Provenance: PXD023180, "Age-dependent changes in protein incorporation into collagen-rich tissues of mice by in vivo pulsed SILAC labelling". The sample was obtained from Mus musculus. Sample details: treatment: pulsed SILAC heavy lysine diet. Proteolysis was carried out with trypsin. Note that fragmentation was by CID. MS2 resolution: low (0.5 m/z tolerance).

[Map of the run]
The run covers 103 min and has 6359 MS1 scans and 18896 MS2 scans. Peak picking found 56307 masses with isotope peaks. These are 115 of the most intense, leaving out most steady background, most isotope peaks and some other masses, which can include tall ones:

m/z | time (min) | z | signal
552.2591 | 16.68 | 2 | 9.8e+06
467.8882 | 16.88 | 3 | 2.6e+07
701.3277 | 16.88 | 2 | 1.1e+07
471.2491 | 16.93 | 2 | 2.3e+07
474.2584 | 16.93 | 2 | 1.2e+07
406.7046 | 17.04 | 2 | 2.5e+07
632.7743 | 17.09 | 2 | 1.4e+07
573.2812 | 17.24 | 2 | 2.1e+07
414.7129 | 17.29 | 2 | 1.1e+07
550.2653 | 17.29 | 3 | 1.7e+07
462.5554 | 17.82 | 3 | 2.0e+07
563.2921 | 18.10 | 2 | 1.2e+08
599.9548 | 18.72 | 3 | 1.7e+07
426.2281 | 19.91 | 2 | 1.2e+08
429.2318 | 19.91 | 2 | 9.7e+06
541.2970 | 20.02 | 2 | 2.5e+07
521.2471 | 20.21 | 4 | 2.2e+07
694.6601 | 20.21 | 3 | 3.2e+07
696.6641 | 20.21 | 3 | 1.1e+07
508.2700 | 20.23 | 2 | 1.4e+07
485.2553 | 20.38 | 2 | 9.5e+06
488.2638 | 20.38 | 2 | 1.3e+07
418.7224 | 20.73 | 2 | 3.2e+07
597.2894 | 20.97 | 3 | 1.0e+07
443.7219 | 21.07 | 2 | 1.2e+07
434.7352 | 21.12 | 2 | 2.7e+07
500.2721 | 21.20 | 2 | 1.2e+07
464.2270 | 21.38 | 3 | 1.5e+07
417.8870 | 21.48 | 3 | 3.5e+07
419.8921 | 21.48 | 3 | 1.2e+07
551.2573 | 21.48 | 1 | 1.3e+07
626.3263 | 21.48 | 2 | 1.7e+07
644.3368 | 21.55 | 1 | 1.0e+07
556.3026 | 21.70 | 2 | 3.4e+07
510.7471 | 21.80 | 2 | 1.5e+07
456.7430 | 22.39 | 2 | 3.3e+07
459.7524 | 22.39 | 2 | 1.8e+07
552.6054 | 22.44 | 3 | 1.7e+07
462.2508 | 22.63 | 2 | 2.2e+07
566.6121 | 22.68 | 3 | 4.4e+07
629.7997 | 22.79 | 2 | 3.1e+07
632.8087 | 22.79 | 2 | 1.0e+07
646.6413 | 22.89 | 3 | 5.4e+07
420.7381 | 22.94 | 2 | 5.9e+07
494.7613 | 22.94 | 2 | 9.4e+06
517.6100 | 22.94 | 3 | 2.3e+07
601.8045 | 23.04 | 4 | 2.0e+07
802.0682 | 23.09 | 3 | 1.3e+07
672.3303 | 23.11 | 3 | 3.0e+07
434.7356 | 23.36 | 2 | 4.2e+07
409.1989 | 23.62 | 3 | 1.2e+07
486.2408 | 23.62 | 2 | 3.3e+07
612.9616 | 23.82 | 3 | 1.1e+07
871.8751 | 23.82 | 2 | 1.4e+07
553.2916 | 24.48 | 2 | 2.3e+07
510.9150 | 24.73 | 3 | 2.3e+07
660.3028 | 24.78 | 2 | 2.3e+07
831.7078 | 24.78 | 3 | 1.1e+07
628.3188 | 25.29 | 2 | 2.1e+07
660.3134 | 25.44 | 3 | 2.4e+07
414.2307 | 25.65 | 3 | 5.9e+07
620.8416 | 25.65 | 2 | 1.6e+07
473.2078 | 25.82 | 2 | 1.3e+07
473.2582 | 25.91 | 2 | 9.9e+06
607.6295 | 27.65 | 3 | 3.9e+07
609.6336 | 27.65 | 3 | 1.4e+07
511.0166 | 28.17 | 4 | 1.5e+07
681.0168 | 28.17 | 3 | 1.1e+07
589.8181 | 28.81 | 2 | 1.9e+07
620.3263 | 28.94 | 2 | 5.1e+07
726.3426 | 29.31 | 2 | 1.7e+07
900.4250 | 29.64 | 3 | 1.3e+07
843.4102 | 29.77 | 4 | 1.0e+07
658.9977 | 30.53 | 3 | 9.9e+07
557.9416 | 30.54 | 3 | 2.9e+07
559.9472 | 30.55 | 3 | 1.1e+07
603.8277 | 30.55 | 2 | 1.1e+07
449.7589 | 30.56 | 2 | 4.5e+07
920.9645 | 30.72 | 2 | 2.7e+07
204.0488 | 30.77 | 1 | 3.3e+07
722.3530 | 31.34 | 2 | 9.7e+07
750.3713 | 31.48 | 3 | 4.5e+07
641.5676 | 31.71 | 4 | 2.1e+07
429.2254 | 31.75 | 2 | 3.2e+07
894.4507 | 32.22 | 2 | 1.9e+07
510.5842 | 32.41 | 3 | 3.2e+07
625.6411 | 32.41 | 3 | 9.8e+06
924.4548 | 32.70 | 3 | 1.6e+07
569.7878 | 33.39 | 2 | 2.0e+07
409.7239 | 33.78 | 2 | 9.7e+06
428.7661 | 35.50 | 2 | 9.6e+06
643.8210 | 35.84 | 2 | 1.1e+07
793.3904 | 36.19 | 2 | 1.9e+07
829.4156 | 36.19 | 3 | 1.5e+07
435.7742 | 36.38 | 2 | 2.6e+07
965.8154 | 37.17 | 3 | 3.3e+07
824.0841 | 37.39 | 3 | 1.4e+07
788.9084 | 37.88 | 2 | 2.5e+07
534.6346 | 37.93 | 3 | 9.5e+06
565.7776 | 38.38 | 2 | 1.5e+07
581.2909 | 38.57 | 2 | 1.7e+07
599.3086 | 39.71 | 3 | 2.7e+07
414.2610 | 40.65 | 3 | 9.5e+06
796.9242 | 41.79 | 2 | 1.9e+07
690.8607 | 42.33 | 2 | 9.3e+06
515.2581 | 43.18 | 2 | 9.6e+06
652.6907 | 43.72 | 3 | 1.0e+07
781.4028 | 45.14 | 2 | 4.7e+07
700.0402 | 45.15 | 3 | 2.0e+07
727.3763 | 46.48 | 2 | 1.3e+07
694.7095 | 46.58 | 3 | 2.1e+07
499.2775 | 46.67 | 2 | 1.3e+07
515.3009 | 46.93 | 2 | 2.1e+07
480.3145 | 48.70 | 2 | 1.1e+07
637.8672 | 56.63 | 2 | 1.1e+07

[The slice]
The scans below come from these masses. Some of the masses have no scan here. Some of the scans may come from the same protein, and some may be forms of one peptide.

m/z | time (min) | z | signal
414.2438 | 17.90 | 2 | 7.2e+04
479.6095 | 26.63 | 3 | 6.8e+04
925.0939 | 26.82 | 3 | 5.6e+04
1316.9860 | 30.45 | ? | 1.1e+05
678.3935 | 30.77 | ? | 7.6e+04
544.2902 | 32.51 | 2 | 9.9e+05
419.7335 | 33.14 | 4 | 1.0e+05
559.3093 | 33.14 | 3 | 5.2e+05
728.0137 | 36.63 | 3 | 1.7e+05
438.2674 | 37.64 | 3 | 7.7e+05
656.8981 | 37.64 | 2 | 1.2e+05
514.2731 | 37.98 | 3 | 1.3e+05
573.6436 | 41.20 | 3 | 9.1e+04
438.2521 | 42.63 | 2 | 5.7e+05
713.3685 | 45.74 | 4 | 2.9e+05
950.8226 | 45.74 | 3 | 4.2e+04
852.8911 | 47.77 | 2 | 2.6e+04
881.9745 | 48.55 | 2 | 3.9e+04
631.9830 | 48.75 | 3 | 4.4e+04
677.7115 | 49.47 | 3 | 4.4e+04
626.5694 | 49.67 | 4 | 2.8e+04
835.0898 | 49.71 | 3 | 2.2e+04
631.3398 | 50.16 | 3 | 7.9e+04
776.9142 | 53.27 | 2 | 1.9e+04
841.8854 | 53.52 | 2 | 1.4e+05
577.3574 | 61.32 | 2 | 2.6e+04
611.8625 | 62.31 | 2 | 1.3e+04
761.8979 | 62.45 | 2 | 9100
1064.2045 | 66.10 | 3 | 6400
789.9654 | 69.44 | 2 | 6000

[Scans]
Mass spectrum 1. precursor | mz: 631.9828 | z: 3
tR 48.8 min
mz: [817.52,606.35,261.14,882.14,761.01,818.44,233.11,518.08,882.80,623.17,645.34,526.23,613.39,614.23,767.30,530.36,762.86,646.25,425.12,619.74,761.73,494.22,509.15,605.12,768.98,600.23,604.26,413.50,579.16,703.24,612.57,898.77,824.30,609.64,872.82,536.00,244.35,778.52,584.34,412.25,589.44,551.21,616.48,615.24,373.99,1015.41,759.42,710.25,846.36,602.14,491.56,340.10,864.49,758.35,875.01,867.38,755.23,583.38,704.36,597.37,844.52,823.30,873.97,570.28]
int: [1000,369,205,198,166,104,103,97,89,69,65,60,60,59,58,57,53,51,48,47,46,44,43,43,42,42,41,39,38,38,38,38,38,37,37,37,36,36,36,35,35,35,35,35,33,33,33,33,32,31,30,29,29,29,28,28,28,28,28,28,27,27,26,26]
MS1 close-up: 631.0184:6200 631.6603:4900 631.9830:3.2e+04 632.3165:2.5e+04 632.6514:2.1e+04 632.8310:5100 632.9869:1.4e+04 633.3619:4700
Suggested sequence: MEIDDLASNMETVSK[+6.0201]AK[+6.0201]
Estimated confidence: confident
From: Myosin-4 (Myh4, Q5SX39)
Identified fragments: 233.11: a2; 261.14: b2; 589.44: y11²⁺; 604.26: b5; 645.34: y6; 761.01: y14²⁺; 817.52: y15²⁺; 882.14: y16²⁺

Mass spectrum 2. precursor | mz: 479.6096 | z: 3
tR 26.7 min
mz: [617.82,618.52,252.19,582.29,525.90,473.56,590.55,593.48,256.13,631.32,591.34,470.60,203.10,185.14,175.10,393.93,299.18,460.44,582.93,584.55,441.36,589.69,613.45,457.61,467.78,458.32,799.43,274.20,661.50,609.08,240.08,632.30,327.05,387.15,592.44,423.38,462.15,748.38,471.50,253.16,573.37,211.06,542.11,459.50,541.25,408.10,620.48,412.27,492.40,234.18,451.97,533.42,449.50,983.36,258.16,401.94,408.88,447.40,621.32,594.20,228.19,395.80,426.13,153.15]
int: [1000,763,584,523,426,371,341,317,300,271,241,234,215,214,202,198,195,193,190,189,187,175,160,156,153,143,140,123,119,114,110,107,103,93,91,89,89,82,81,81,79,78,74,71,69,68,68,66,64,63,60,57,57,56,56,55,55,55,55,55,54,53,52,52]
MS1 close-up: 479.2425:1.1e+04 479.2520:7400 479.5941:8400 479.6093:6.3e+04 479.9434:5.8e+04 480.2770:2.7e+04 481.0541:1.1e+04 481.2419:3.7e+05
Suggested sequence: DSALSTHK[+6.0201]PIEVK[+6.0201]
Estimated confidence: confident
From: Isoform 2 of LIM domain-binding protein 3 (Ldb3, Q9JKS4-2) (or a close relative)
Identified fragments: 153.15: y1; 175.10: a2; 185.14: b2-H2O; 203.10: b2; 234.18: y2-H2O; 252.19: y2; 256.13: b3-H2O; 274.20: b3; 387.15: b4; 441.36: y12³⁺; 525.90: y9²⁺; 582.29: y10²⁺; 593.48: b11²⁺; 609.08: y11-H2O²⁺; 617.82: y11²⁺; 661.50: y12²⁺

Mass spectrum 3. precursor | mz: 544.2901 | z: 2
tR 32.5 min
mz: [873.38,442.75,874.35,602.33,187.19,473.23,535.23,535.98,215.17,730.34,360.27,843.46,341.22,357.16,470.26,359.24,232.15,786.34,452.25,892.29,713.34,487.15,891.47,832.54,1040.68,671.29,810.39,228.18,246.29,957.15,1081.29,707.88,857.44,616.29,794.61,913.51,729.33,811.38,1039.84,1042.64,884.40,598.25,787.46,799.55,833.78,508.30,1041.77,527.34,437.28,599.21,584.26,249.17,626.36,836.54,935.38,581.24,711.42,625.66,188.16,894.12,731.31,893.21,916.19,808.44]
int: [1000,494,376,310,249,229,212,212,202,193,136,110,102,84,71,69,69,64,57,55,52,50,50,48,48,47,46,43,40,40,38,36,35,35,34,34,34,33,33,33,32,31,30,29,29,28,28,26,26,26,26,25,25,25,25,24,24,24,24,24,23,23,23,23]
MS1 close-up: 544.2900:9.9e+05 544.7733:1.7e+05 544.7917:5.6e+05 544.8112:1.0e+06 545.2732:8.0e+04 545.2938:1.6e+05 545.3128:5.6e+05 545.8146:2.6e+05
Suggested sequence: TLSSPELGAGR
Estimated confidence: probable
From: Uncharacterized protein (Q8BQS3)
Identified fragments: 187.19: a2; 215.17: b2; 232.15: y2; 341.22: y7-H2O²⁺; 360.27: y4; 473.23: y5; 535.23: precursor-H2O²⁺; 584.26: y6-H2O; 602.33: y6; 786.34: y8; 787.46: y8 iso1; 873.38: y9; 874.35: y9 iso1; 913.51: b10

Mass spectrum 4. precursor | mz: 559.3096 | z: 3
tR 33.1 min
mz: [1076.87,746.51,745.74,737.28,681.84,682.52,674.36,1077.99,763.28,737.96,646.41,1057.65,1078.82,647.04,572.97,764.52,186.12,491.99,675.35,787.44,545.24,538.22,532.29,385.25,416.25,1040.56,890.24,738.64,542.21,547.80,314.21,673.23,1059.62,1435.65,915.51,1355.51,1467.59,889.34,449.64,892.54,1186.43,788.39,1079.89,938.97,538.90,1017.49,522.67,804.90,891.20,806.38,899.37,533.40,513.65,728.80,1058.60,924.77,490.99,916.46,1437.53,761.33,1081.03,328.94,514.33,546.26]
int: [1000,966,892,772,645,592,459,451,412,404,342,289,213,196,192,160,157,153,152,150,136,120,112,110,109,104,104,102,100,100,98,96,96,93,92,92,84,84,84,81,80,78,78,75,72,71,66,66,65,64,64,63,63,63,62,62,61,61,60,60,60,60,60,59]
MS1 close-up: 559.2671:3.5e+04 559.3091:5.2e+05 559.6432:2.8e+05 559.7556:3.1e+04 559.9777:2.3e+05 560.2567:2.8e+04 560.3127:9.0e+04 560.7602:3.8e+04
Suggested sequence: GKQAFTQQIEELKR
Estimated confidence: confident
From: Myosin-4 (Myh4, Q5SX39) (or a close relative)
Identified fragments: 186.12: b2; 314.21: b3; 385.25: b4; 416.25: y3; 514.33: b5-H2O; 532.29: b5; 545.24: y4; 546.26: y4 iso1; 572.97: y9²⁺; 646.41: y10²⁺; 674.36: y5; 675.35: y5 iso1; 681.84: y11²⁺; 745.74: y12²⁺; 761.33: b7; 787.44: y6; 788.39: y6 iso1; 889.34: b8; 915.51: y7; 916.46: y7 iso1

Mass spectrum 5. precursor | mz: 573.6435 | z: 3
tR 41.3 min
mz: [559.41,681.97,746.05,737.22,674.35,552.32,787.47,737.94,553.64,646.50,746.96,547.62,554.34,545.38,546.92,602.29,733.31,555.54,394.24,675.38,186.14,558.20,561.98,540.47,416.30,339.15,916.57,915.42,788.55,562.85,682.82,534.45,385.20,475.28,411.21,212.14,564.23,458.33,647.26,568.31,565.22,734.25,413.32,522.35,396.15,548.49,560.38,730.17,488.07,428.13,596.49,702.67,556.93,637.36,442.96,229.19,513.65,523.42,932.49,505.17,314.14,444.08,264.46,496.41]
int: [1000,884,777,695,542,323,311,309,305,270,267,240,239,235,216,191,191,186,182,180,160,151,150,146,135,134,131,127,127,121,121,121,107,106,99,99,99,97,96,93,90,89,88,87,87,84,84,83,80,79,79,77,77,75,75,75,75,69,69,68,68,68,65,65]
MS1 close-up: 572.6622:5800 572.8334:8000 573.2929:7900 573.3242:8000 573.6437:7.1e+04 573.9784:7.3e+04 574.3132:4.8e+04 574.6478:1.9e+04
Compared with scan 4, this peptide measures about 43.00 Da heavier. The peaks in common include that scan's y3, y4, y5, y6, y7, y10²⁺, y11²⁺ and y12²⁺. Moved by the same mass: that scan's b2 to 229.19, b4 to 428.13, b8 to 932.49.
Suggested sequence: [+43.0058]-GKQAFTQQIEELKR
Estimated confidence: probable
From: Myosin-4 (Myh4, Q5SX39) (or a close relative)
Identified fragments: 212.14: b2-NH3; 229.19: b2; 339.15: b3-H2O or b6²⁺; 411.21: b4-NH3; 416.30: y3; 428.13: b4; 522.35: y8²⁺; 540.47: y13³⁺; 545.38: y4; 558.20: b5-NH3; 637.36: y10-H2O²⁺; 646.50: y10²⁺; 674.35: y5; 675.38: y5 iso1; 681.97: y11²⁺; 746.05: y12²⁺; 787.47: y6; 788.55: y6 iso1; 915.42: y7; 932.49: b8

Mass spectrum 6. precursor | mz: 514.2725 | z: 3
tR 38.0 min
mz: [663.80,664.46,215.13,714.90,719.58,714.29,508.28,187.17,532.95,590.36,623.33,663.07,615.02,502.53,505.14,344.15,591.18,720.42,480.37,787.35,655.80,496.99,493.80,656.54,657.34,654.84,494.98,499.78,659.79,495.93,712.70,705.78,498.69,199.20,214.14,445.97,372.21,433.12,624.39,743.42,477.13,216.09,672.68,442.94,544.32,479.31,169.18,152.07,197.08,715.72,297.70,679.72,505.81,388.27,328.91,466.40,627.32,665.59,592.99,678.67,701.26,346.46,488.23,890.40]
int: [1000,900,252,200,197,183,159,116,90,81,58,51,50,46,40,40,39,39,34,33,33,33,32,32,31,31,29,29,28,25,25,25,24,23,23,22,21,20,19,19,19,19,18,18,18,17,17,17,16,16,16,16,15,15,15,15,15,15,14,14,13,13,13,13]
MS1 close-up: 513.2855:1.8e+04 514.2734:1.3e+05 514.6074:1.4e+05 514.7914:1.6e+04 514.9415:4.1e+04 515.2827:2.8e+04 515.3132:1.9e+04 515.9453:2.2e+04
Suggested sequence: LTFDSSFSPNTGK[+6.0201]K[+6.0201]
Estimated confidence: confident
From: Non-selective voltage-gated ion channel VDAC1 (Vdac1, Q60932)
Identified fragments: 187.17: a2; 215.13: b2; 372.21: y7²⁺; 445.97: y8²⁺; 508.28: precursor-H2O³⁺; 532.95: y10²⁺; 590.36: y11²⁺ or b11-H2O²⁺; 656.54: y6; 663.80: y12²⁺; 714.29: y13²⁺

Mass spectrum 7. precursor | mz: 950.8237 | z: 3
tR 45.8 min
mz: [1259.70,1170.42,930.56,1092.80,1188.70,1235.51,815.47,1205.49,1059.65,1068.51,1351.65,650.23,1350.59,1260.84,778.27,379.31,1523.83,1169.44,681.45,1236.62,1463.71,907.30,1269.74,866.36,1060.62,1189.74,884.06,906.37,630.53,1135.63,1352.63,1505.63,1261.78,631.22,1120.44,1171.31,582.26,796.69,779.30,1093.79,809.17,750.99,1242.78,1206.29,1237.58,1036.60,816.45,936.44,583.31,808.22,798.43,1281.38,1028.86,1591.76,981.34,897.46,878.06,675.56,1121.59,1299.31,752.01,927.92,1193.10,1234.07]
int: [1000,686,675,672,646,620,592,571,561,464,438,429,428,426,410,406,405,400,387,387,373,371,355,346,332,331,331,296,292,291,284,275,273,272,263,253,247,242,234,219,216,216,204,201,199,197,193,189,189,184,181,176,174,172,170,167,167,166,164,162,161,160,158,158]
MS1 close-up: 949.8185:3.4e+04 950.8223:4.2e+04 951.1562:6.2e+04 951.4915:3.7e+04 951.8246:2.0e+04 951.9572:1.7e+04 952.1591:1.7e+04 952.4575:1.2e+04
Suggested sequence: ALQEAHQQTLDDLQAEEDK[+6.0201]VNTLTK[+6.0201]
Estimated confidence: confident
From: Myosin-4 (Myh4, Q5SX39) (or a close relative)
Identified fragments: 582.26: y5; 630.53: y11²⁺; 650.23: b6; 681.45: y6; 750.99: y13²⁺; 778.27: b7; 779.30: b7 iso1; 796.69: b14²⁺; 815.47: y7; 816.45: y7 iso1; 866.36: y15²⁺ or b23³⁺; 906.37: b8; 930.56: y8; 1059.65: y9; 1060.62: y9 iso1; 1120.44: b10; 1121.59: b10 iso1; 1169.44: y20²⁺; 1188.70: y10; 1189.74: y10 iso1; 1205.49: y21²⁺; 1234.07: b22-NH3²⁺ or b22-H2O²⁺; 1235.51: b11; 1236.62: b11 iso1; 1242.78: b22²⁺; 1259.70: y11; 1260.84: y11 iso1; 1269.74: y22²⁺; 1299.31: b23²⁺; 1350.59: b12; 1351.65: b12 iso1; 1463.71: b13; 1591.76: b14

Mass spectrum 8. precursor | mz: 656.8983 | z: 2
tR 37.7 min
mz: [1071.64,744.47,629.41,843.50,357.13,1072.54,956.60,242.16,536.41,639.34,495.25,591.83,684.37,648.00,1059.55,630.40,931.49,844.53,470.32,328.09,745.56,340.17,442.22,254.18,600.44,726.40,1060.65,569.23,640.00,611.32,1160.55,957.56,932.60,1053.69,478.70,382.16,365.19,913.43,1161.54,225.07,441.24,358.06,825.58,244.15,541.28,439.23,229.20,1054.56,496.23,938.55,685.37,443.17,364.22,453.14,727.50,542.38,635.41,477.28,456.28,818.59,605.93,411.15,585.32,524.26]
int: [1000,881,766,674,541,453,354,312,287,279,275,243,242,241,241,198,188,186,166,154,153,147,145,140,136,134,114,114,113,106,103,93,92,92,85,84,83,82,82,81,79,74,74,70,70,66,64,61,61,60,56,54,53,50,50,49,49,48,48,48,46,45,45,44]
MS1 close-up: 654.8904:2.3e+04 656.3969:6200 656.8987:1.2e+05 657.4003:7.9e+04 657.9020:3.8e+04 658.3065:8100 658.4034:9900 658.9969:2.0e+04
Suggested sequence: LQDLVDK[+6.0201]LQTK[+6.0201]
Estimated confidence: confident
From: Myosin-4 (Myh4, Q5SX39)
Identified fragments: 225.07: b2-NH3; 242.16: b2; 254.18: y2; 340.17: b3-NH3; 357.13: b3; 358.06: b3 iso1; 364.22: y3-H2O; 365.19: y3-NH3; 382.16: y3; 442.22: a4; 453.14: b4-NH3; 470.32: b4; 477.28: y4-H2O; 478.70: y8²⁺; 495.25: y4; 496.23: y4 iso1; 536.41: y9²⁺; 541.28: a5; 569.23: b5; 600.44: y10²⁺; 629.41: y5; 630.40: y5 iso1; 648.00: precursor-H2O²⁺; 684.37: b6; 685.37: b6 iso1; 726.40: y6-H2O; 744.47: y6; 745.56: y6 iso1; 818.59: b7; 825.58: y7-H2O; 843.50: y7; 844.53: y7 iso1; 913.43: b8-H2O; 931.49: b8; 932.60: b8 iso1; 938.55: y8-H2O; 956.60: y8; 957.56: y8 iso1; 1053.69: y9-H2O; 1059.55: b9; 1060.65: b9 iso1; 1071.64: y9; 1072.54: y9 iso1; 1160.55: b10; 1161.54: b10 iso1

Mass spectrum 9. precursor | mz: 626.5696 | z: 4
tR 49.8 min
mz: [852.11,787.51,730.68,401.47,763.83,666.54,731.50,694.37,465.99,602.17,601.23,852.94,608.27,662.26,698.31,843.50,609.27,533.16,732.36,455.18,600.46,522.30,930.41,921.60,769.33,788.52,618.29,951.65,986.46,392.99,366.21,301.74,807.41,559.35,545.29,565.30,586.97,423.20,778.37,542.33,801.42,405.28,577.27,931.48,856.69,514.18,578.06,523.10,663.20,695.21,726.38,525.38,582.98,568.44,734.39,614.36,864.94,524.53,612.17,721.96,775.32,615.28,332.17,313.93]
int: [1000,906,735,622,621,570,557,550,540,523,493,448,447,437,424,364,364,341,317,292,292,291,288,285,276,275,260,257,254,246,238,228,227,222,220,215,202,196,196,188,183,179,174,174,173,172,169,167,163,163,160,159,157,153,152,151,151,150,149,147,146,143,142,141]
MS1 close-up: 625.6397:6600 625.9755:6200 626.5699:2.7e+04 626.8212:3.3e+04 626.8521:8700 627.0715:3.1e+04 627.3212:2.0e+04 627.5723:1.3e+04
Suggested sequence: RANLM[+15.9949]QAEIEELRASLEQTER
Estimated confidence: confident
From: Myosin-4 (Myh4, Q5SX39)
Identified fragments: 301.74: b5²⁺; 401.47: y10³⁺ or b7²⁺; 405.28: y3; 455.18: b4; 522.30: b9²⁺; 533.16: y4; 545.29: y9²⁺; 586.97: b10²⁺; 602.17: b5 or y10²⁺; 662.26: y5; 663.20: y5 iso1; 666.54: y11²⁺; 730.68: y12²⁺; 775.32: y6; 787.51: y13²⁺; 801.42: b7; 852.11: y14²⁺; 864.94: b15²⁺; 921.60: b16²⁺; 930.41: b8; 931.48: b8 iso1; 951.65: y16²⁺; 986.46: b17²⁺

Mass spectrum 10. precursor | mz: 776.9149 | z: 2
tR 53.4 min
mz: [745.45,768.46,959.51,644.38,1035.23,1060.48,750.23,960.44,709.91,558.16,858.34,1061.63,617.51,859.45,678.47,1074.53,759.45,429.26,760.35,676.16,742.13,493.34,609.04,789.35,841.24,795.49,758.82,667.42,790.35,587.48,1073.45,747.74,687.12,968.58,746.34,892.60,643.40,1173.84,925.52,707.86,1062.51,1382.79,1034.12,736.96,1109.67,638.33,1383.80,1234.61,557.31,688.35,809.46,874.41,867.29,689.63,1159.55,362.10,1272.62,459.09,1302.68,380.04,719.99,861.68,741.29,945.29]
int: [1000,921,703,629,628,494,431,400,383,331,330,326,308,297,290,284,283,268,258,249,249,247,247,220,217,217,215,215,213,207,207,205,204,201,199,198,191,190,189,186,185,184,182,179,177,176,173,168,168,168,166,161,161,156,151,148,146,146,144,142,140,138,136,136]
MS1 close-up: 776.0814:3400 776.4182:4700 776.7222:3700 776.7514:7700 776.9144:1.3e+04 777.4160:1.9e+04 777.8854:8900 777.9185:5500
Suggested sequence: YSELTTLTSQYIK[+6.0201]
Estimated confidence: confident
From: Plectin (Plec, Q9QXS1)
Identified fragments: 362.10: b3-H2O; 380.04: b3; 429.26: y3; 493.34: b4; 557.31: y4; 587.48: y10²⁺; 644.38: y5; 745.45: y6; 746.34: y6 iso1; 858.34: y7; 959.51: y8; 960.44: y8 iso1; 1060.48: y9; 1061.63: y9 iso1; 1173.84: y10; 1302.68: y11; 1382.79: b12-H2O; 1383.80: b12-H2O iso1

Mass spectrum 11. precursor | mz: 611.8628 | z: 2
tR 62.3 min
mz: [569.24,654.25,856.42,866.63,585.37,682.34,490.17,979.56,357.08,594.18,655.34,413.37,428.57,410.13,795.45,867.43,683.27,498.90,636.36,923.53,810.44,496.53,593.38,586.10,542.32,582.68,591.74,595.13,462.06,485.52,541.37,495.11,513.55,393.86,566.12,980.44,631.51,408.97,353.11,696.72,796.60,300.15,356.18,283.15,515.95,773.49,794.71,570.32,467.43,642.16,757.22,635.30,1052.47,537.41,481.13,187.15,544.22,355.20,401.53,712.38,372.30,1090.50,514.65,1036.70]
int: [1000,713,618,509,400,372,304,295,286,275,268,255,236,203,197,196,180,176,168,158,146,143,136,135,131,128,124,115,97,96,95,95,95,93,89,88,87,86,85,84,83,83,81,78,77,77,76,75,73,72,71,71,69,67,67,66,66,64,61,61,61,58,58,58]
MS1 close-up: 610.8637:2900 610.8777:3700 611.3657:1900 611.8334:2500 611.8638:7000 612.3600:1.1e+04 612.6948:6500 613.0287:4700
Suggested sequence: ADGLAILGVLM[+15.9949]K[+6.0201]
Estimated confidence: confident
From: Carbonic anhydrase 1 (Ca1, P13634)
Identified fragments: 187.15: b2; 283.15: y2-NH3; 300.15: y2; 357.08: b4; 410.13: b5-H2O; 490.17: y9²⁺; 541.37: b6; 569.24: y5; 570.32: y5 iso1; 636.36: b7-H2O; 654.25: b7; 655.34: b7 iso1; 682.34: y6; 683.27: y6 iso1; 795.45: y7; 796.60: y7 iso1; 810.44: b9; 866.63: y8; 867.43: y8 iso1; 923.53: b10; 979.56: y9; 980.44: y9 iso1; 1036.70: y10; 1052.47: b11-H2O

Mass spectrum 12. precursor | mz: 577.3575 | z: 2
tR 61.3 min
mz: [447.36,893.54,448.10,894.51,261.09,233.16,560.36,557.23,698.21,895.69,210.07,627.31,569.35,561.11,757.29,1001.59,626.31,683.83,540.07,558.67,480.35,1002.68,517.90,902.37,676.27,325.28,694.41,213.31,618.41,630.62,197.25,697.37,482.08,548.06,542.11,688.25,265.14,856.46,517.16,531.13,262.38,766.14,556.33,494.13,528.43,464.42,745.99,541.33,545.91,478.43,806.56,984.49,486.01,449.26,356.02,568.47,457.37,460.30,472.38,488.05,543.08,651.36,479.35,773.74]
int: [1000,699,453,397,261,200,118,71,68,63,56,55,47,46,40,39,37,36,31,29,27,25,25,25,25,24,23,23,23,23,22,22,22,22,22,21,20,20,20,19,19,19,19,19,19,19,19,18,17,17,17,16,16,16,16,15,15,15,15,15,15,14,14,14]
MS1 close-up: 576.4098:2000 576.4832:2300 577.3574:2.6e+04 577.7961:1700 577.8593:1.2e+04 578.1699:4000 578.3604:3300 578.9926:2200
Suggested sequence: LFPVAFNLVK[+6.0201]
Estimated confidence: confident
From: SEC14-like protein 4 (Sec14l4, Q8R0F9)
Identified fragments: 233.16: a2; 261.09: b2; 447.36: y8²⁺; 626.31: y5; 697.37: y6; 893.54: y8; 894.51: y8 iso1; 902.37: b8; 1001.59: b9; 1002.68: b9 iso1

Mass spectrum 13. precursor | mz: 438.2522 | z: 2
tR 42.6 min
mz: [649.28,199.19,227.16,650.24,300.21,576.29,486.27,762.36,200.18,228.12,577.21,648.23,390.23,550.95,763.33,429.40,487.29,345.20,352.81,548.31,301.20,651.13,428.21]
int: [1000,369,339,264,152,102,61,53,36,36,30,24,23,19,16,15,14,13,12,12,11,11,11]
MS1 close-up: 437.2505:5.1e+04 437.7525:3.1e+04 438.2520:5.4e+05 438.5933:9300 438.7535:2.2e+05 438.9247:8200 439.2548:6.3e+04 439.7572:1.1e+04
Suggested sequence: ILYADFK[+6.0201]
Estimated confidence: confident
From: Myosin-4 (Myh4, Q5SX39) (or a close relative)
Identified fragments: 199.19: a2; 227.16: b2; 300.21: y2; 390.23: b3; 486.27: y4; 487.29: y4 iso1; 576.29: b5; 577.21: b5 iso1; 649.28: y5; 650.24: y5 iso1; 762.36: y6; 763.33: y6 iso1

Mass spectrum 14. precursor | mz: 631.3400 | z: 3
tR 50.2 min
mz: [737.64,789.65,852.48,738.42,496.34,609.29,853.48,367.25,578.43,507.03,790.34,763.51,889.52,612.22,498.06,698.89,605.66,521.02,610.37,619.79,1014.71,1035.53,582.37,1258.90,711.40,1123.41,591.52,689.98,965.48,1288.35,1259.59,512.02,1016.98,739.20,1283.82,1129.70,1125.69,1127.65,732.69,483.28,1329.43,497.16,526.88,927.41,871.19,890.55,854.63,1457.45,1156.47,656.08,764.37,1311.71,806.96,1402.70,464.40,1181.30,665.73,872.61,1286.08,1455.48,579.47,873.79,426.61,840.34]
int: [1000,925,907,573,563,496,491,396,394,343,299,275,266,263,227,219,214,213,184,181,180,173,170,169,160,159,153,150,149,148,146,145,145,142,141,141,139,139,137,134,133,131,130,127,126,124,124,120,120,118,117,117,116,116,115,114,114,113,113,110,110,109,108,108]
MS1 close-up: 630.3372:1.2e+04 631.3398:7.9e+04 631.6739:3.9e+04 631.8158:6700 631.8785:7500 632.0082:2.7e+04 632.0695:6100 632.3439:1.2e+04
Suggested sequence: VK[+6.0201]NAYEESLDQLETLK[+6.0201]
Estimated confidence: confident
From: Myosin-4 (Myh4, Q5SX39)
Identified fragments: 367.25: y3; 464.40: b8²⁺; 483.28: y8²⁺; 496.34: y4; 497.16: y4 iso1; 512.02: b9-H2O²⁺; 521.02: b9²⁺; 526.88: y9²⁺; 578.43: b10²⁺; 582.37: b5; 591.52: y10²⁺; 609.29: y5; 610.37: y5 iso1; 656.08: y11²⁺; 689.98: b12-H2O²⁺; 698.89: b12²⁺; 711.40: b6; 737.64: y12²⁺; 763.51: b13²⁺; 840.34: b7; 852.48: y7; 853.48: y7 iso1; 927.41: b8; 965.48: y8

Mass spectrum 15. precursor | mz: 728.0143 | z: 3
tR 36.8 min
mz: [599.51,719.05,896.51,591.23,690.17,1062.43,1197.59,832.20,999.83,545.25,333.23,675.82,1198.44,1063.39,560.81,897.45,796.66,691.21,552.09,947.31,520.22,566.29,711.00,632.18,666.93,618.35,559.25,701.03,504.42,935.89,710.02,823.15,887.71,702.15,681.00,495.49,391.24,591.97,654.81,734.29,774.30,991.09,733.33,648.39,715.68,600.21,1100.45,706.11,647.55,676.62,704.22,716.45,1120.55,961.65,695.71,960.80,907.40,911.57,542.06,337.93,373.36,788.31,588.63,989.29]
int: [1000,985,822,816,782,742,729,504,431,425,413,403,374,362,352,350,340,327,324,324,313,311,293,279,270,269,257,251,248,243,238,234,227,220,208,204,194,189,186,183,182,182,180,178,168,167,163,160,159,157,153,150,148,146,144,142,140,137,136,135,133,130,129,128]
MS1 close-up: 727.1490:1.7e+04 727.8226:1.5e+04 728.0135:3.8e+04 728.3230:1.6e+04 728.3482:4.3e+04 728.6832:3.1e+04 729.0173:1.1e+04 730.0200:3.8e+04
Relative to scan 7, the neutral mass is about 668.43 Da lighter. The peaks in common include scan 7's b10 and b14²⁺. Moved by the same mass, divided by the ion's charge: that scan's y9 to 391.24 (y3 here), y10 to 520.22 (y4 here), y11 to 591.23 (y5 here), y22²⁺ to 935.89 (y16²⁺ here).
Suggested sequence: ALQEAHQQTLDDLQAEEDK
Estimated confidence: confident
From: Myosin-4 (Myh4, Q5SX39) (or a close relative)
Identified fragments: 391.24: y3; 504.42: b9²⁺; 520.22: y4; 560.81: b10²⁺; 588.63: y10²⁺; 591.23: y5; 618.35: b11²⁺; 632.18: b6-H2O; 666.93: b12-H2O²⁺ or y17³⁺; 675.82: b12²⁺; 719.05: y6; 796.66: b14²⁺; 832.20: y7 or b15²⁺; 896.51: b16²⁺; 935.89: y16²⁺; 947.31: y8; 960.80: b17²⁺; 999.83: y17²⁺; 1062.43: y9; 1063.39: y9 iso1; 1120.55: b10

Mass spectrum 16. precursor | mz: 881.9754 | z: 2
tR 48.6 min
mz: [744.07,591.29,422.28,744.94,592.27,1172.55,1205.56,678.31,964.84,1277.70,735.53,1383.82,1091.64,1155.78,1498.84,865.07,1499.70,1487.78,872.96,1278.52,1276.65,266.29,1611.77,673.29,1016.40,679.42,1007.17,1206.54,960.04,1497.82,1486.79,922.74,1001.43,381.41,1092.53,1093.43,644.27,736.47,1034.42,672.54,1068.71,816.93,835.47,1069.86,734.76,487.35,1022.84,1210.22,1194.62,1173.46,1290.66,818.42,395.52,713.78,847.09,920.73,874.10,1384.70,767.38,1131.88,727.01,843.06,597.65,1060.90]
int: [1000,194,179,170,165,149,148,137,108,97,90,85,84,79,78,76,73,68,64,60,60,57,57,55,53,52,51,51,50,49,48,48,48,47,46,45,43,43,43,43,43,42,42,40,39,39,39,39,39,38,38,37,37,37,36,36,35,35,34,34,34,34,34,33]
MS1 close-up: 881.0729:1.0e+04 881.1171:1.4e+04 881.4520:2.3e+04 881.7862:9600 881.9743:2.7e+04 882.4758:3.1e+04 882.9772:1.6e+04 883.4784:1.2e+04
Suggested sequence: LYPIANGNNQSPIDIK[+6.0201]
Estimated confidence: confident
From: Carbonic anhydrase 1 (Ca1, P13634)
Identified fragments: 266.29: y2; 381.41: y3; 487.35: b4; 591.29: y5; 644.27: a6; 672.54: b6; 678.31: y6; 679.42: y6 iso1; 744.07: y14²⁺; 872.96: precursor-H2O²⁺; 1016.40: y9-H2O; 1034.42: y9; 1091.64: y10; 1092.53: y10 iso1; 1172.55: b11; 1173.46: b11 iso1; 1205.56: y11; 1206.54: y11 iso1; 1276.65: y12; 1486.79: y14; 1497.82: b14

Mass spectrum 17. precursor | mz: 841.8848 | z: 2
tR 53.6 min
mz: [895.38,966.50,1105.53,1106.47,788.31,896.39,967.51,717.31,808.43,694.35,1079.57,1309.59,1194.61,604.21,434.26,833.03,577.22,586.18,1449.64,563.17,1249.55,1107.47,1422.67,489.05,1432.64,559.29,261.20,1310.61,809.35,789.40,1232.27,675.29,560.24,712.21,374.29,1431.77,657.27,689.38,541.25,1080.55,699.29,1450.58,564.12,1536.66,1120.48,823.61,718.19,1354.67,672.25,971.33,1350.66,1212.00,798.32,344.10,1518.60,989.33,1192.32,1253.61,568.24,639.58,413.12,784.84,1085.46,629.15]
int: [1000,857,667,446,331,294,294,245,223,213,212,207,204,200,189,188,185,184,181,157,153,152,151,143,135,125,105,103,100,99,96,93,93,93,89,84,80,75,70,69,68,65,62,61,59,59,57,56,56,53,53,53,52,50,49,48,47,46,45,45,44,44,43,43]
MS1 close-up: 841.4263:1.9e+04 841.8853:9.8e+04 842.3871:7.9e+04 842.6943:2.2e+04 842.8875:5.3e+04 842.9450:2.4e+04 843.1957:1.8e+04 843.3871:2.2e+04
Against scan 1, the neutral mass is about 211.17 Da lighter. Shared peaks include that scan's b2 and b5. Moved by the same mass: that scan's y6 to 434.26 (y4 here).
Suggested sequence: MEIDDLASNMETVSK
Estimated confidence: confident
From: Myosin-4 (Myh4, Q5SX39)
Identified fragments: 261.20: b2; 374.29: b3; 434.26: y4; 563.17: y5; 564.12: y5 iso1; 586.18: b5-H2O; 604.21: b5; 689.38: a6; 694.35: y6; 699.29: b6-H2O; 717.31: b6; 718.19: b6 iso1; 788.31: b7; 789.40: b7 iso1; 808.43: y7; 809.35: y7 iso1; 833.03: precursor-H2O²⁺; 895.38: y8; 896.39: y8 iso1; 966.50: y9; 967.51: y9 iso1; 971.33: b9-H2O; 989.33: b9; 1079.57: y10; 1080.55: y10 iso1; 1120.48: b10; 1194.61: y11; 1249.55: b11; 1309.59: y12; 1310.61: y12 iso1; 1350.66: b12; 1422.67: y13; 1432.64: b13-NH3; 1449.64: b13; 1450.58: b13 iso1; 1518.60: b14-H2O; 1536.66: b14

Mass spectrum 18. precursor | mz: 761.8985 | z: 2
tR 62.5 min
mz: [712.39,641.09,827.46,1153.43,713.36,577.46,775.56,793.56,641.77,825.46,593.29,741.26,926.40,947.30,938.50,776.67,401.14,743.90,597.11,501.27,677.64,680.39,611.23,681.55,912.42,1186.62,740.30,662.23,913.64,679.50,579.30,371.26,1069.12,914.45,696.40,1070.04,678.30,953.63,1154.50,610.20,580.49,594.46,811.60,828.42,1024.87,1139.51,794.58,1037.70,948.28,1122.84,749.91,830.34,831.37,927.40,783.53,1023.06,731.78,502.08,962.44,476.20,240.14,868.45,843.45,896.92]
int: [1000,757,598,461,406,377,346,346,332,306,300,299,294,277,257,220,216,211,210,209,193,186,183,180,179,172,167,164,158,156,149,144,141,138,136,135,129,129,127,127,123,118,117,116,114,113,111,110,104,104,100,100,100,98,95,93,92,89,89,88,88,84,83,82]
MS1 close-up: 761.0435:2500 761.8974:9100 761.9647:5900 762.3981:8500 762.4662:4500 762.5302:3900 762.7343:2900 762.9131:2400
Suggested sequence: ELPAWVSFPDVEK[+6.0201]
Estimated confidence: probable
From: Extended synaptotagmin-1 (Esyt1, Q3U7R1)
Identified fragments: 579.30: b5-H2O; 593.29: y5; 594.46: y5 iso1; 597.11: b5; 641.09: y11²⁺; 678.30: b6-H2O; 696.40: b6; 740.30: y6; 783.53: b7; 827.46: y7; 828.42: y7 iso1; 912.42: b8-H2O; 926.40: y8; 927.40: y8 iso1

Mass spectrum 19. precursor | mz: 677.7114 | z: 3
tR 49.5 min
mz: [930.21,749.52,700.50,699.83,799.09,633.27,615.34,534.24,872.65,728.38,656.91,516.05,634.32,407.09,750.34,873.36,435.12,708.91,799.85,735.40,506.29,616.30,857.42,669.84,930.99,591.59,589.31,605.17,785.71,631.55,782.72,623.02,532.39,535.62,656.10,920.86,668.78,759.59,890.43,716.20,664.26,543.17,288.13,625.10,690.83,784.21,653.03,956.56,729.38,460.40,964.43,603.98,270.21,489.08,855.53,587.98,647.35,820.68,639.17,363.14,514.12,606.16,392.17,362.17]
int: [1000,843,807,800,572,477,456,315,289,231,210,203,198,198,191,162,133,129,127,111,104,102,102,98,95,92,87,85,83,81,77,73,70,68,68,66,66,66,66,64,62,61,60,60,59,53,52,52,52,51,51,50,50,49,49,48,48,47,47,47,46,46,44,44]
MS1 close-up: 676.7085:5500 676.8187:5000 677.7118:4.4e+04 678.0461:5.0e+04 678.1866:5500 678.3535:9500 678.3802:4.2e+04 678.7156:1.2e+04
Suggested sequence: ATDFVVPGPGK[+6.0201]VEITYTPK[+6.0201]
Estimated confidence: confident
From: Isocitrate dehydrogenase [NADP] cytoplasmic (Idh1, O88844)
Identified fragments: 288.13: b3; 435.12: b4; 534.24: b5; 587.98: b12²⁺; 615.34: y5; 616.30: y5 iso1; 623.02: y11²⁺; 633.27: b6; 634.32: b6 iso1; 699.83: y13²⁺; 708.91: b14²⁺; 728.38: y6; 729.38: y6 iso1; 749.52: y14²⁺; 799.09: y15²⁺; 857.42: y7; 872.65: y16²⁺; 930.21: y17²⁺; 956.56: y8

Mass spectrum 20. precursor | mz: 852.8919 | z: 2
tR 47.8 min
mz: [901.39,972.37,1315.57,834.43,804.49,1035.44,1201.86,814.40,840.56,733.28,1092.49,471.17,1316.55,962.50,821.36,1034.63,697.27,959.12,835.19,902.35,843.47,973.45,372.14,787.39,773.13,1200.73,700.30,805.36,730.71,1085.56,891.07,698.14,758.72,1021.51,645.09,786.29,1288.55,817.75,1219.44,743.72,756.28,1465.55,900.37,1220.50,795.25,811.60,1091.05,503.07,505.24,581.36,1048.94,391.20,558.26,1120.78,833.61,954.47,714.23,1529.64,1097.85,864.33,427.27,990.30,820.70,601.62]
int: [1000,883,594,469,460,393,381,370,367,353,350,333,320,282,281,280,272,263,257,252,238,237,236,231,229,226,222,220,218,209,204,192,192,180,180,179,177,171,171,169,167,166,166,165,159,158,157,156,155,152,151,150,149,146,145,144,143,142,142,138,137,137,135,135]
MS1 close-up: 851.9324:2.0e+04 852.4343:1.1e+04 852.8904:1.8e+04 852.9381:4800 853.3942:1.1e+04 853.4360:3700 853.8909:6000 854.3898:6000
Suggested sequence: M[+15.9949]EIDDLASNMETVSK[+6.0201]
Estimated confidence: confident
From: Myosin-4 (Myh4, Q5SX39)
Identified fragments: 372.14: b3-H2O; 505.24: b4; 700.30: y6; 733.28: b6; 786.29: b7-H2O; 804.49: b7; 805.36: b7 iso1; 814.40: y7; 901.39: y8; 902.35: y8 iso1; 954.47: y9-H2O; 972.37: y9; 973.45: y9 iso1; 1085.56: y10; 1315.57: y12; 1316.55: y12 iso1; 1465.55: b13

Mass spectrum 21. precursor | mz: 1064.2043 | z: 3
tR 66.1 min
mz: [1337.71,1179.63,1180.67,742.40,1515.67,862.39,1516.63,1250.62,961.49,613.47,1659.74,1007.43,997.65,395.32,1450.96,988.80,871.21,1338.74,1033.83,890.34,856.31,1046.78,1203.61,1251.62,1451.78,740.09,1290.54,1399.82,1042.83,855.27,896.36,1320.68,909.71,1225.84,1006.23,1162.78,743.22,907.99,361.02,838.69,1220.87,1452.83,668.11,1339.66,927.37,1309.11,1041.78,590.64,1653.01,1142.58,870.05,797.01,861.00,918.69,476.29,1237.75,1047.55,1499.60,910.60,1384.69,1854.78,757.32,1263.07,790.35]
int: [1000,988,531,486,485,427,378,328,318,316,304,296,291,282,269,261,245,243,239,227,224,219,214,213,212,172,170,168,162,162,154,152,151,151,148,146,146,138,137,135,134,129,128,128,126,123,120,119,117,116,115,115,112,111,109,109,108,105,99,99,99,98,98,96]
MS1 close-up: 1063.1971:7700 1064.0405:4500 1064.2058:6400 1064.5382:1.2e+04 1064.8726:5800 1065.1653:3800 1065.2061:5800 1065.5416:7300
Suggested sequence: EEATSGK[+6.0201]M[+15.9949]QGTLEDQIISANPLLEAFGNAK[+6.0201]
Estimated confidence: probable
From: Myosin-4 (Myh4, Q5SX39) (or a close relative)
Identified fragments: 395.32: y4; 590.64: y11²⁺; 613.47: y6; 742.40: y7; 743.22: y7 iso1; 855.27: y8; 856.31: b8; 862.39: b16-H2O²⁺ or b16-NH3²⁺; 871.21: b16²⁺; 918.69: b17-H2O²⁺; 927.37: b17²⁺; 997.65: b19-H2O²⁺; 1142.58: b11; 1179.63: y11; 1180.67: y11 iso1; 1250.62: y12; 1251.62: y12 iso1; 1309.11: y24²⁺; 1320.68: y13-NH3; 1337.71: y13; 1338.74: y13 iso1; 1384.69: b13; 1450.96: y14; 1451.78: y14 iso1; 1499.60: b14

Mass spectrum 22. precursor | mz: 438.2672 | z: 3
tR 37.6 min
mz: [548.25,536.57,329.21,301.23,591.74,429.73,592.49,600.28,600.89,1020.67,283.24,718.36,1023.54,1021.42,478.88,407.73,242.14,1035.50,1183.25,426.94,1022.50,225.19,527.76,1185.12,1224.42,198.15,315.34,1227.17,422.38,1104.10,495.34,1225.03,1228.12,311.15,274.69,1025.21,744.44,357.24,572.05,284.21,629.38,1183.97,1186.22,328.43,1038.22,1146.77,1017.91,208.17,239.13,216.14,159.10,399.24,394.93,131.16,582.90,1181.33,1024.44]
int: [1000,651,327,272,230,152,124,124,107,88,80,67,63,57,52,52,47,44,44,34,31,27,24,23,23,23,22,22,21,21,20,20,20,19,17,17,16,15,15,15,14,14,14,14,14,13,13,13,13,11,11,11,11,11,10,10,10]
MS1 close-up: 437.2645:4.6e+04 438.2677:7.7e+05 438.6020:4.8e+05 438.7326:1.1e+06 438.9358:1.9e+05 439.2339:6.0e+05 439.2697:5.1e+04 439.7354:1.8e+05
Suggested sequence: LQDLVDK[+6.0201]LQTK[+6.0201]
Estimated confidence: possible
From: Myosin-4 (Myh4, Q5SX39), if the peptide is right
Identified fragments: 225.19: b2-NH3; 242.14: b2; 315.34: y5²⁺; 329.21: a3; 422.38: y7²⁺; 478.88: y8²⁺; 495.34: y4; 536.57: y9²⁺; 591.74: y10-H2O²⁺ or y10-NH3²⁺; 600.28: y10²⁺

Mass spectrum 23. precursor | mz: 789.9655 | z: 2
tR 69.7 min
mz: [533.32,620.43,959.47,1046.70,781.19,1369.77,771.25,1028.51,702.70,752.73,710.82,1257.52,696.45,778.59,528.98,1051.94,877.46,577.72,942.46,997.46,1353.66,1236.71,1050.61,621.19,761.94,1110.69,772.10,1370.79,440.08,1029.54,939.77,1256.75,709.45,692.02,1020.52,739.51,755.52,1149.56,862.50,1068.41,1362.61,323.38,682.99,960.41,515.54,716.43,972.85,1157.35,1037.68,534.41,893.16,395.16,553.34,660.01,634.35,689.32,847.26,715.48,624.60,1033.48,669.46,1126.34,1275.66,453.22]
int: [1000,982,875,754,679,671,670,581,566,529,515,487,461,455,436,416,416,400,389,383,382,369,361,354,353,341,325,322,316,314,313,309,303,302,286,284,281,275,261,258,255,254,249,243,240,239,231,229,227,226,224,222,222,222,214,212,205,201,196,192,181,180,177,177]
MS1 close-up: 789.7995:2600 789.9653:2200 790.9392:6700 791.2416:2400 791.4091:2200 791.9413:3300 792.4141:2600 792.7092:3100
Suggested sequence: SALASVIM[+15.9949]GLSPILGK[+6.0201]
Estimated confidence: confident
From: Serine/threonine-protein phosphatase 2A 65 kDa regulatory subunit A alpha isoform (Ppp2r1a, Q76MZ3)
Identified fragments: 323.38: y3; 533.32: y5; 534.41: y5 iso1; 620.43: y6; 710.82: y14²⁺; 715.48: y7-H2O; 716.43: y7-NH3; 781.19: precursor-H2O²⁺; 959.47: b10; 960.41: b10 iso1; 1028.51: b11-H2O; 1029.54: b11-H2O iso1; 1050.61: y10; 1149.56: y11; 1236.71: y12; 1256.75: b13; 1369.77: b14; 1370.79: b14 iso1

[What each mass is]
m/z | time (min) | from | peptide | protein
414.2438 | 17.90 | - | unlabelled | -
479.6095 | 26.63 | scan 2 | DSALSTHK[+6.0201]PIEVK[+6.0201] | Ldb3 (or a close relative)
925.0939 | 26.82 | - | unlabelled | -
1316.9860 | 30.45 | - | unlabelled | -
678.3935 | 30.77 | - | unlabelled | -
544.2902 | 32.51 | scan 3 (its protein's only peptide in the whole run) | TLSSPELGAGR | Uncharacterized protein (Q8BQS3) (rests on one peptide)
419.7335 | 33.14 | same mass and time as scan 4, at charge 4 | GKQAFTQQIEELKR | Myh4 (or a close relative)
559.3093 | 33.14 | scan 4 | GKQAFTQQIEELKR | Myh4 (or a close relative)
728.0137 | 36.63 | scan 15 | ALQEAHQQTLDDLQAEEDK | Myh4 (or a close relative)
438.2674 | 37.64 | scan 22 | LQDLVDK[+6.0201]LQTK[+6.0201] (only a guess) | Myh4, if the peptide is right
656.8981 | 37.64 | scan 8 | LQDLVDK[+6.0201]LQTK[+6.0201] | Myh4
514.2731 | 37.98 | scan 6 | LTFDSSFSPNTGK[+6.0201]K[+6.0201] | Vdac1
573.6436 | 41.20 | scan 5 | [+43.0058]-GKQAFTQQIEELKR | Myh4 (or a close relative)
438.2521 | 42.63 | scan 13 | ILYADFK[+6.0201] | Myh4 (or a close relative)
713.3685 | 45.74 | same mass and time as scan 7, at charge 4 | ALQEAHQQTLDDLQAEEDK[+6.0201]VNTLTK[+6.0201] | Myh4 (or a close relative)
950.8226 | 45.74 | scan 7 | ALQEAHQQTLDDLQAEEDK[+6.0201]VNTLTK[+6.0201] | Myh4 (or a close relative)
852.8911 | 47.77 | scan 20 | M[+15.9949]EIDDLASNMETVSK[+6.0201] | Myh4
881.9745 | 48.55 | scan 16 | LYPIANGNNQSPIDIK[+6.0201] | Ca1
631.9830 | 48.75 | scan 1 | MEIDDLASNMETVSK[+6.0201]AK[+6.0201] | Myh4
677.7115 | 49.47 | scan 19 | ATDFVVPGPGK[+6.0201]VEITYTPK[+6.0201] | Idh1
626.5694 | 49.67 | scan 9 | RANLM[+15.9949]QAEIEELRASLEQTER | Myh4
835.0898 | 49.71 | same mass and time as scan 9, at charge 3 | RANLM[+15.9949]QAEIEELRASLEQTER | Myh4
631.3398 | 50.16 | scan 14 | VK[+6.0201]NAYEESLDQLETLK[+6.0201] | Myh4
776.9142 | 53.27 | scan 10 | YSELTTLTSQYIK[+6.0201] | Plec
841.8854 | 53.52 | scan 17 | MEIDDLASNMETVSK | Myh4
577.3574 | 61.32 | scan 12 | LFPVAFNLVK[+6.0201] | Sec14l4
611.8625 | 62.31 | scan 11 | ADGLAILGVLM[+15.9949]K[+6.0201] | Ca1
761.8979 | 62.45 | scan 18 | ELPAWVSFPDVEK[+6.0201] | Esyt1
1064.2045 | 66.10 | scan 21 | EEATSGK[+6.0201]M[+15.9949]QGTLEDQIISANPLLEAFGNAK[+6.0201] | Myh4 (or a close relative)
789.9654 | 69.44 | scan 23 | SALASVIM[+15.9949]GLSPILGK[+6.0201] | Ppp2r1a

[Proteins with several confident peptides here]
- Scans 1, 4, 5, 7, 8, 9, 13, 14, 15, 17, 20 and 21: 10 peptides of Myosin-4 (Myh4, Q5SX39). These scans cover residues 208-237, 717-723, 1002-1026, 1230-1246, 1308-1321, 1488-1503, 1681-1701 and 1868-1878 of its 1939 residues. 5 of the peptides could also come from a close relative. Scan 22 may belong here too.
- Scans 11 and 16: 2 peptides of Carbonic anhydrase 1 (Ca1, P13634). These scans cover residues 20-35 and 139-150 of its 261 residues.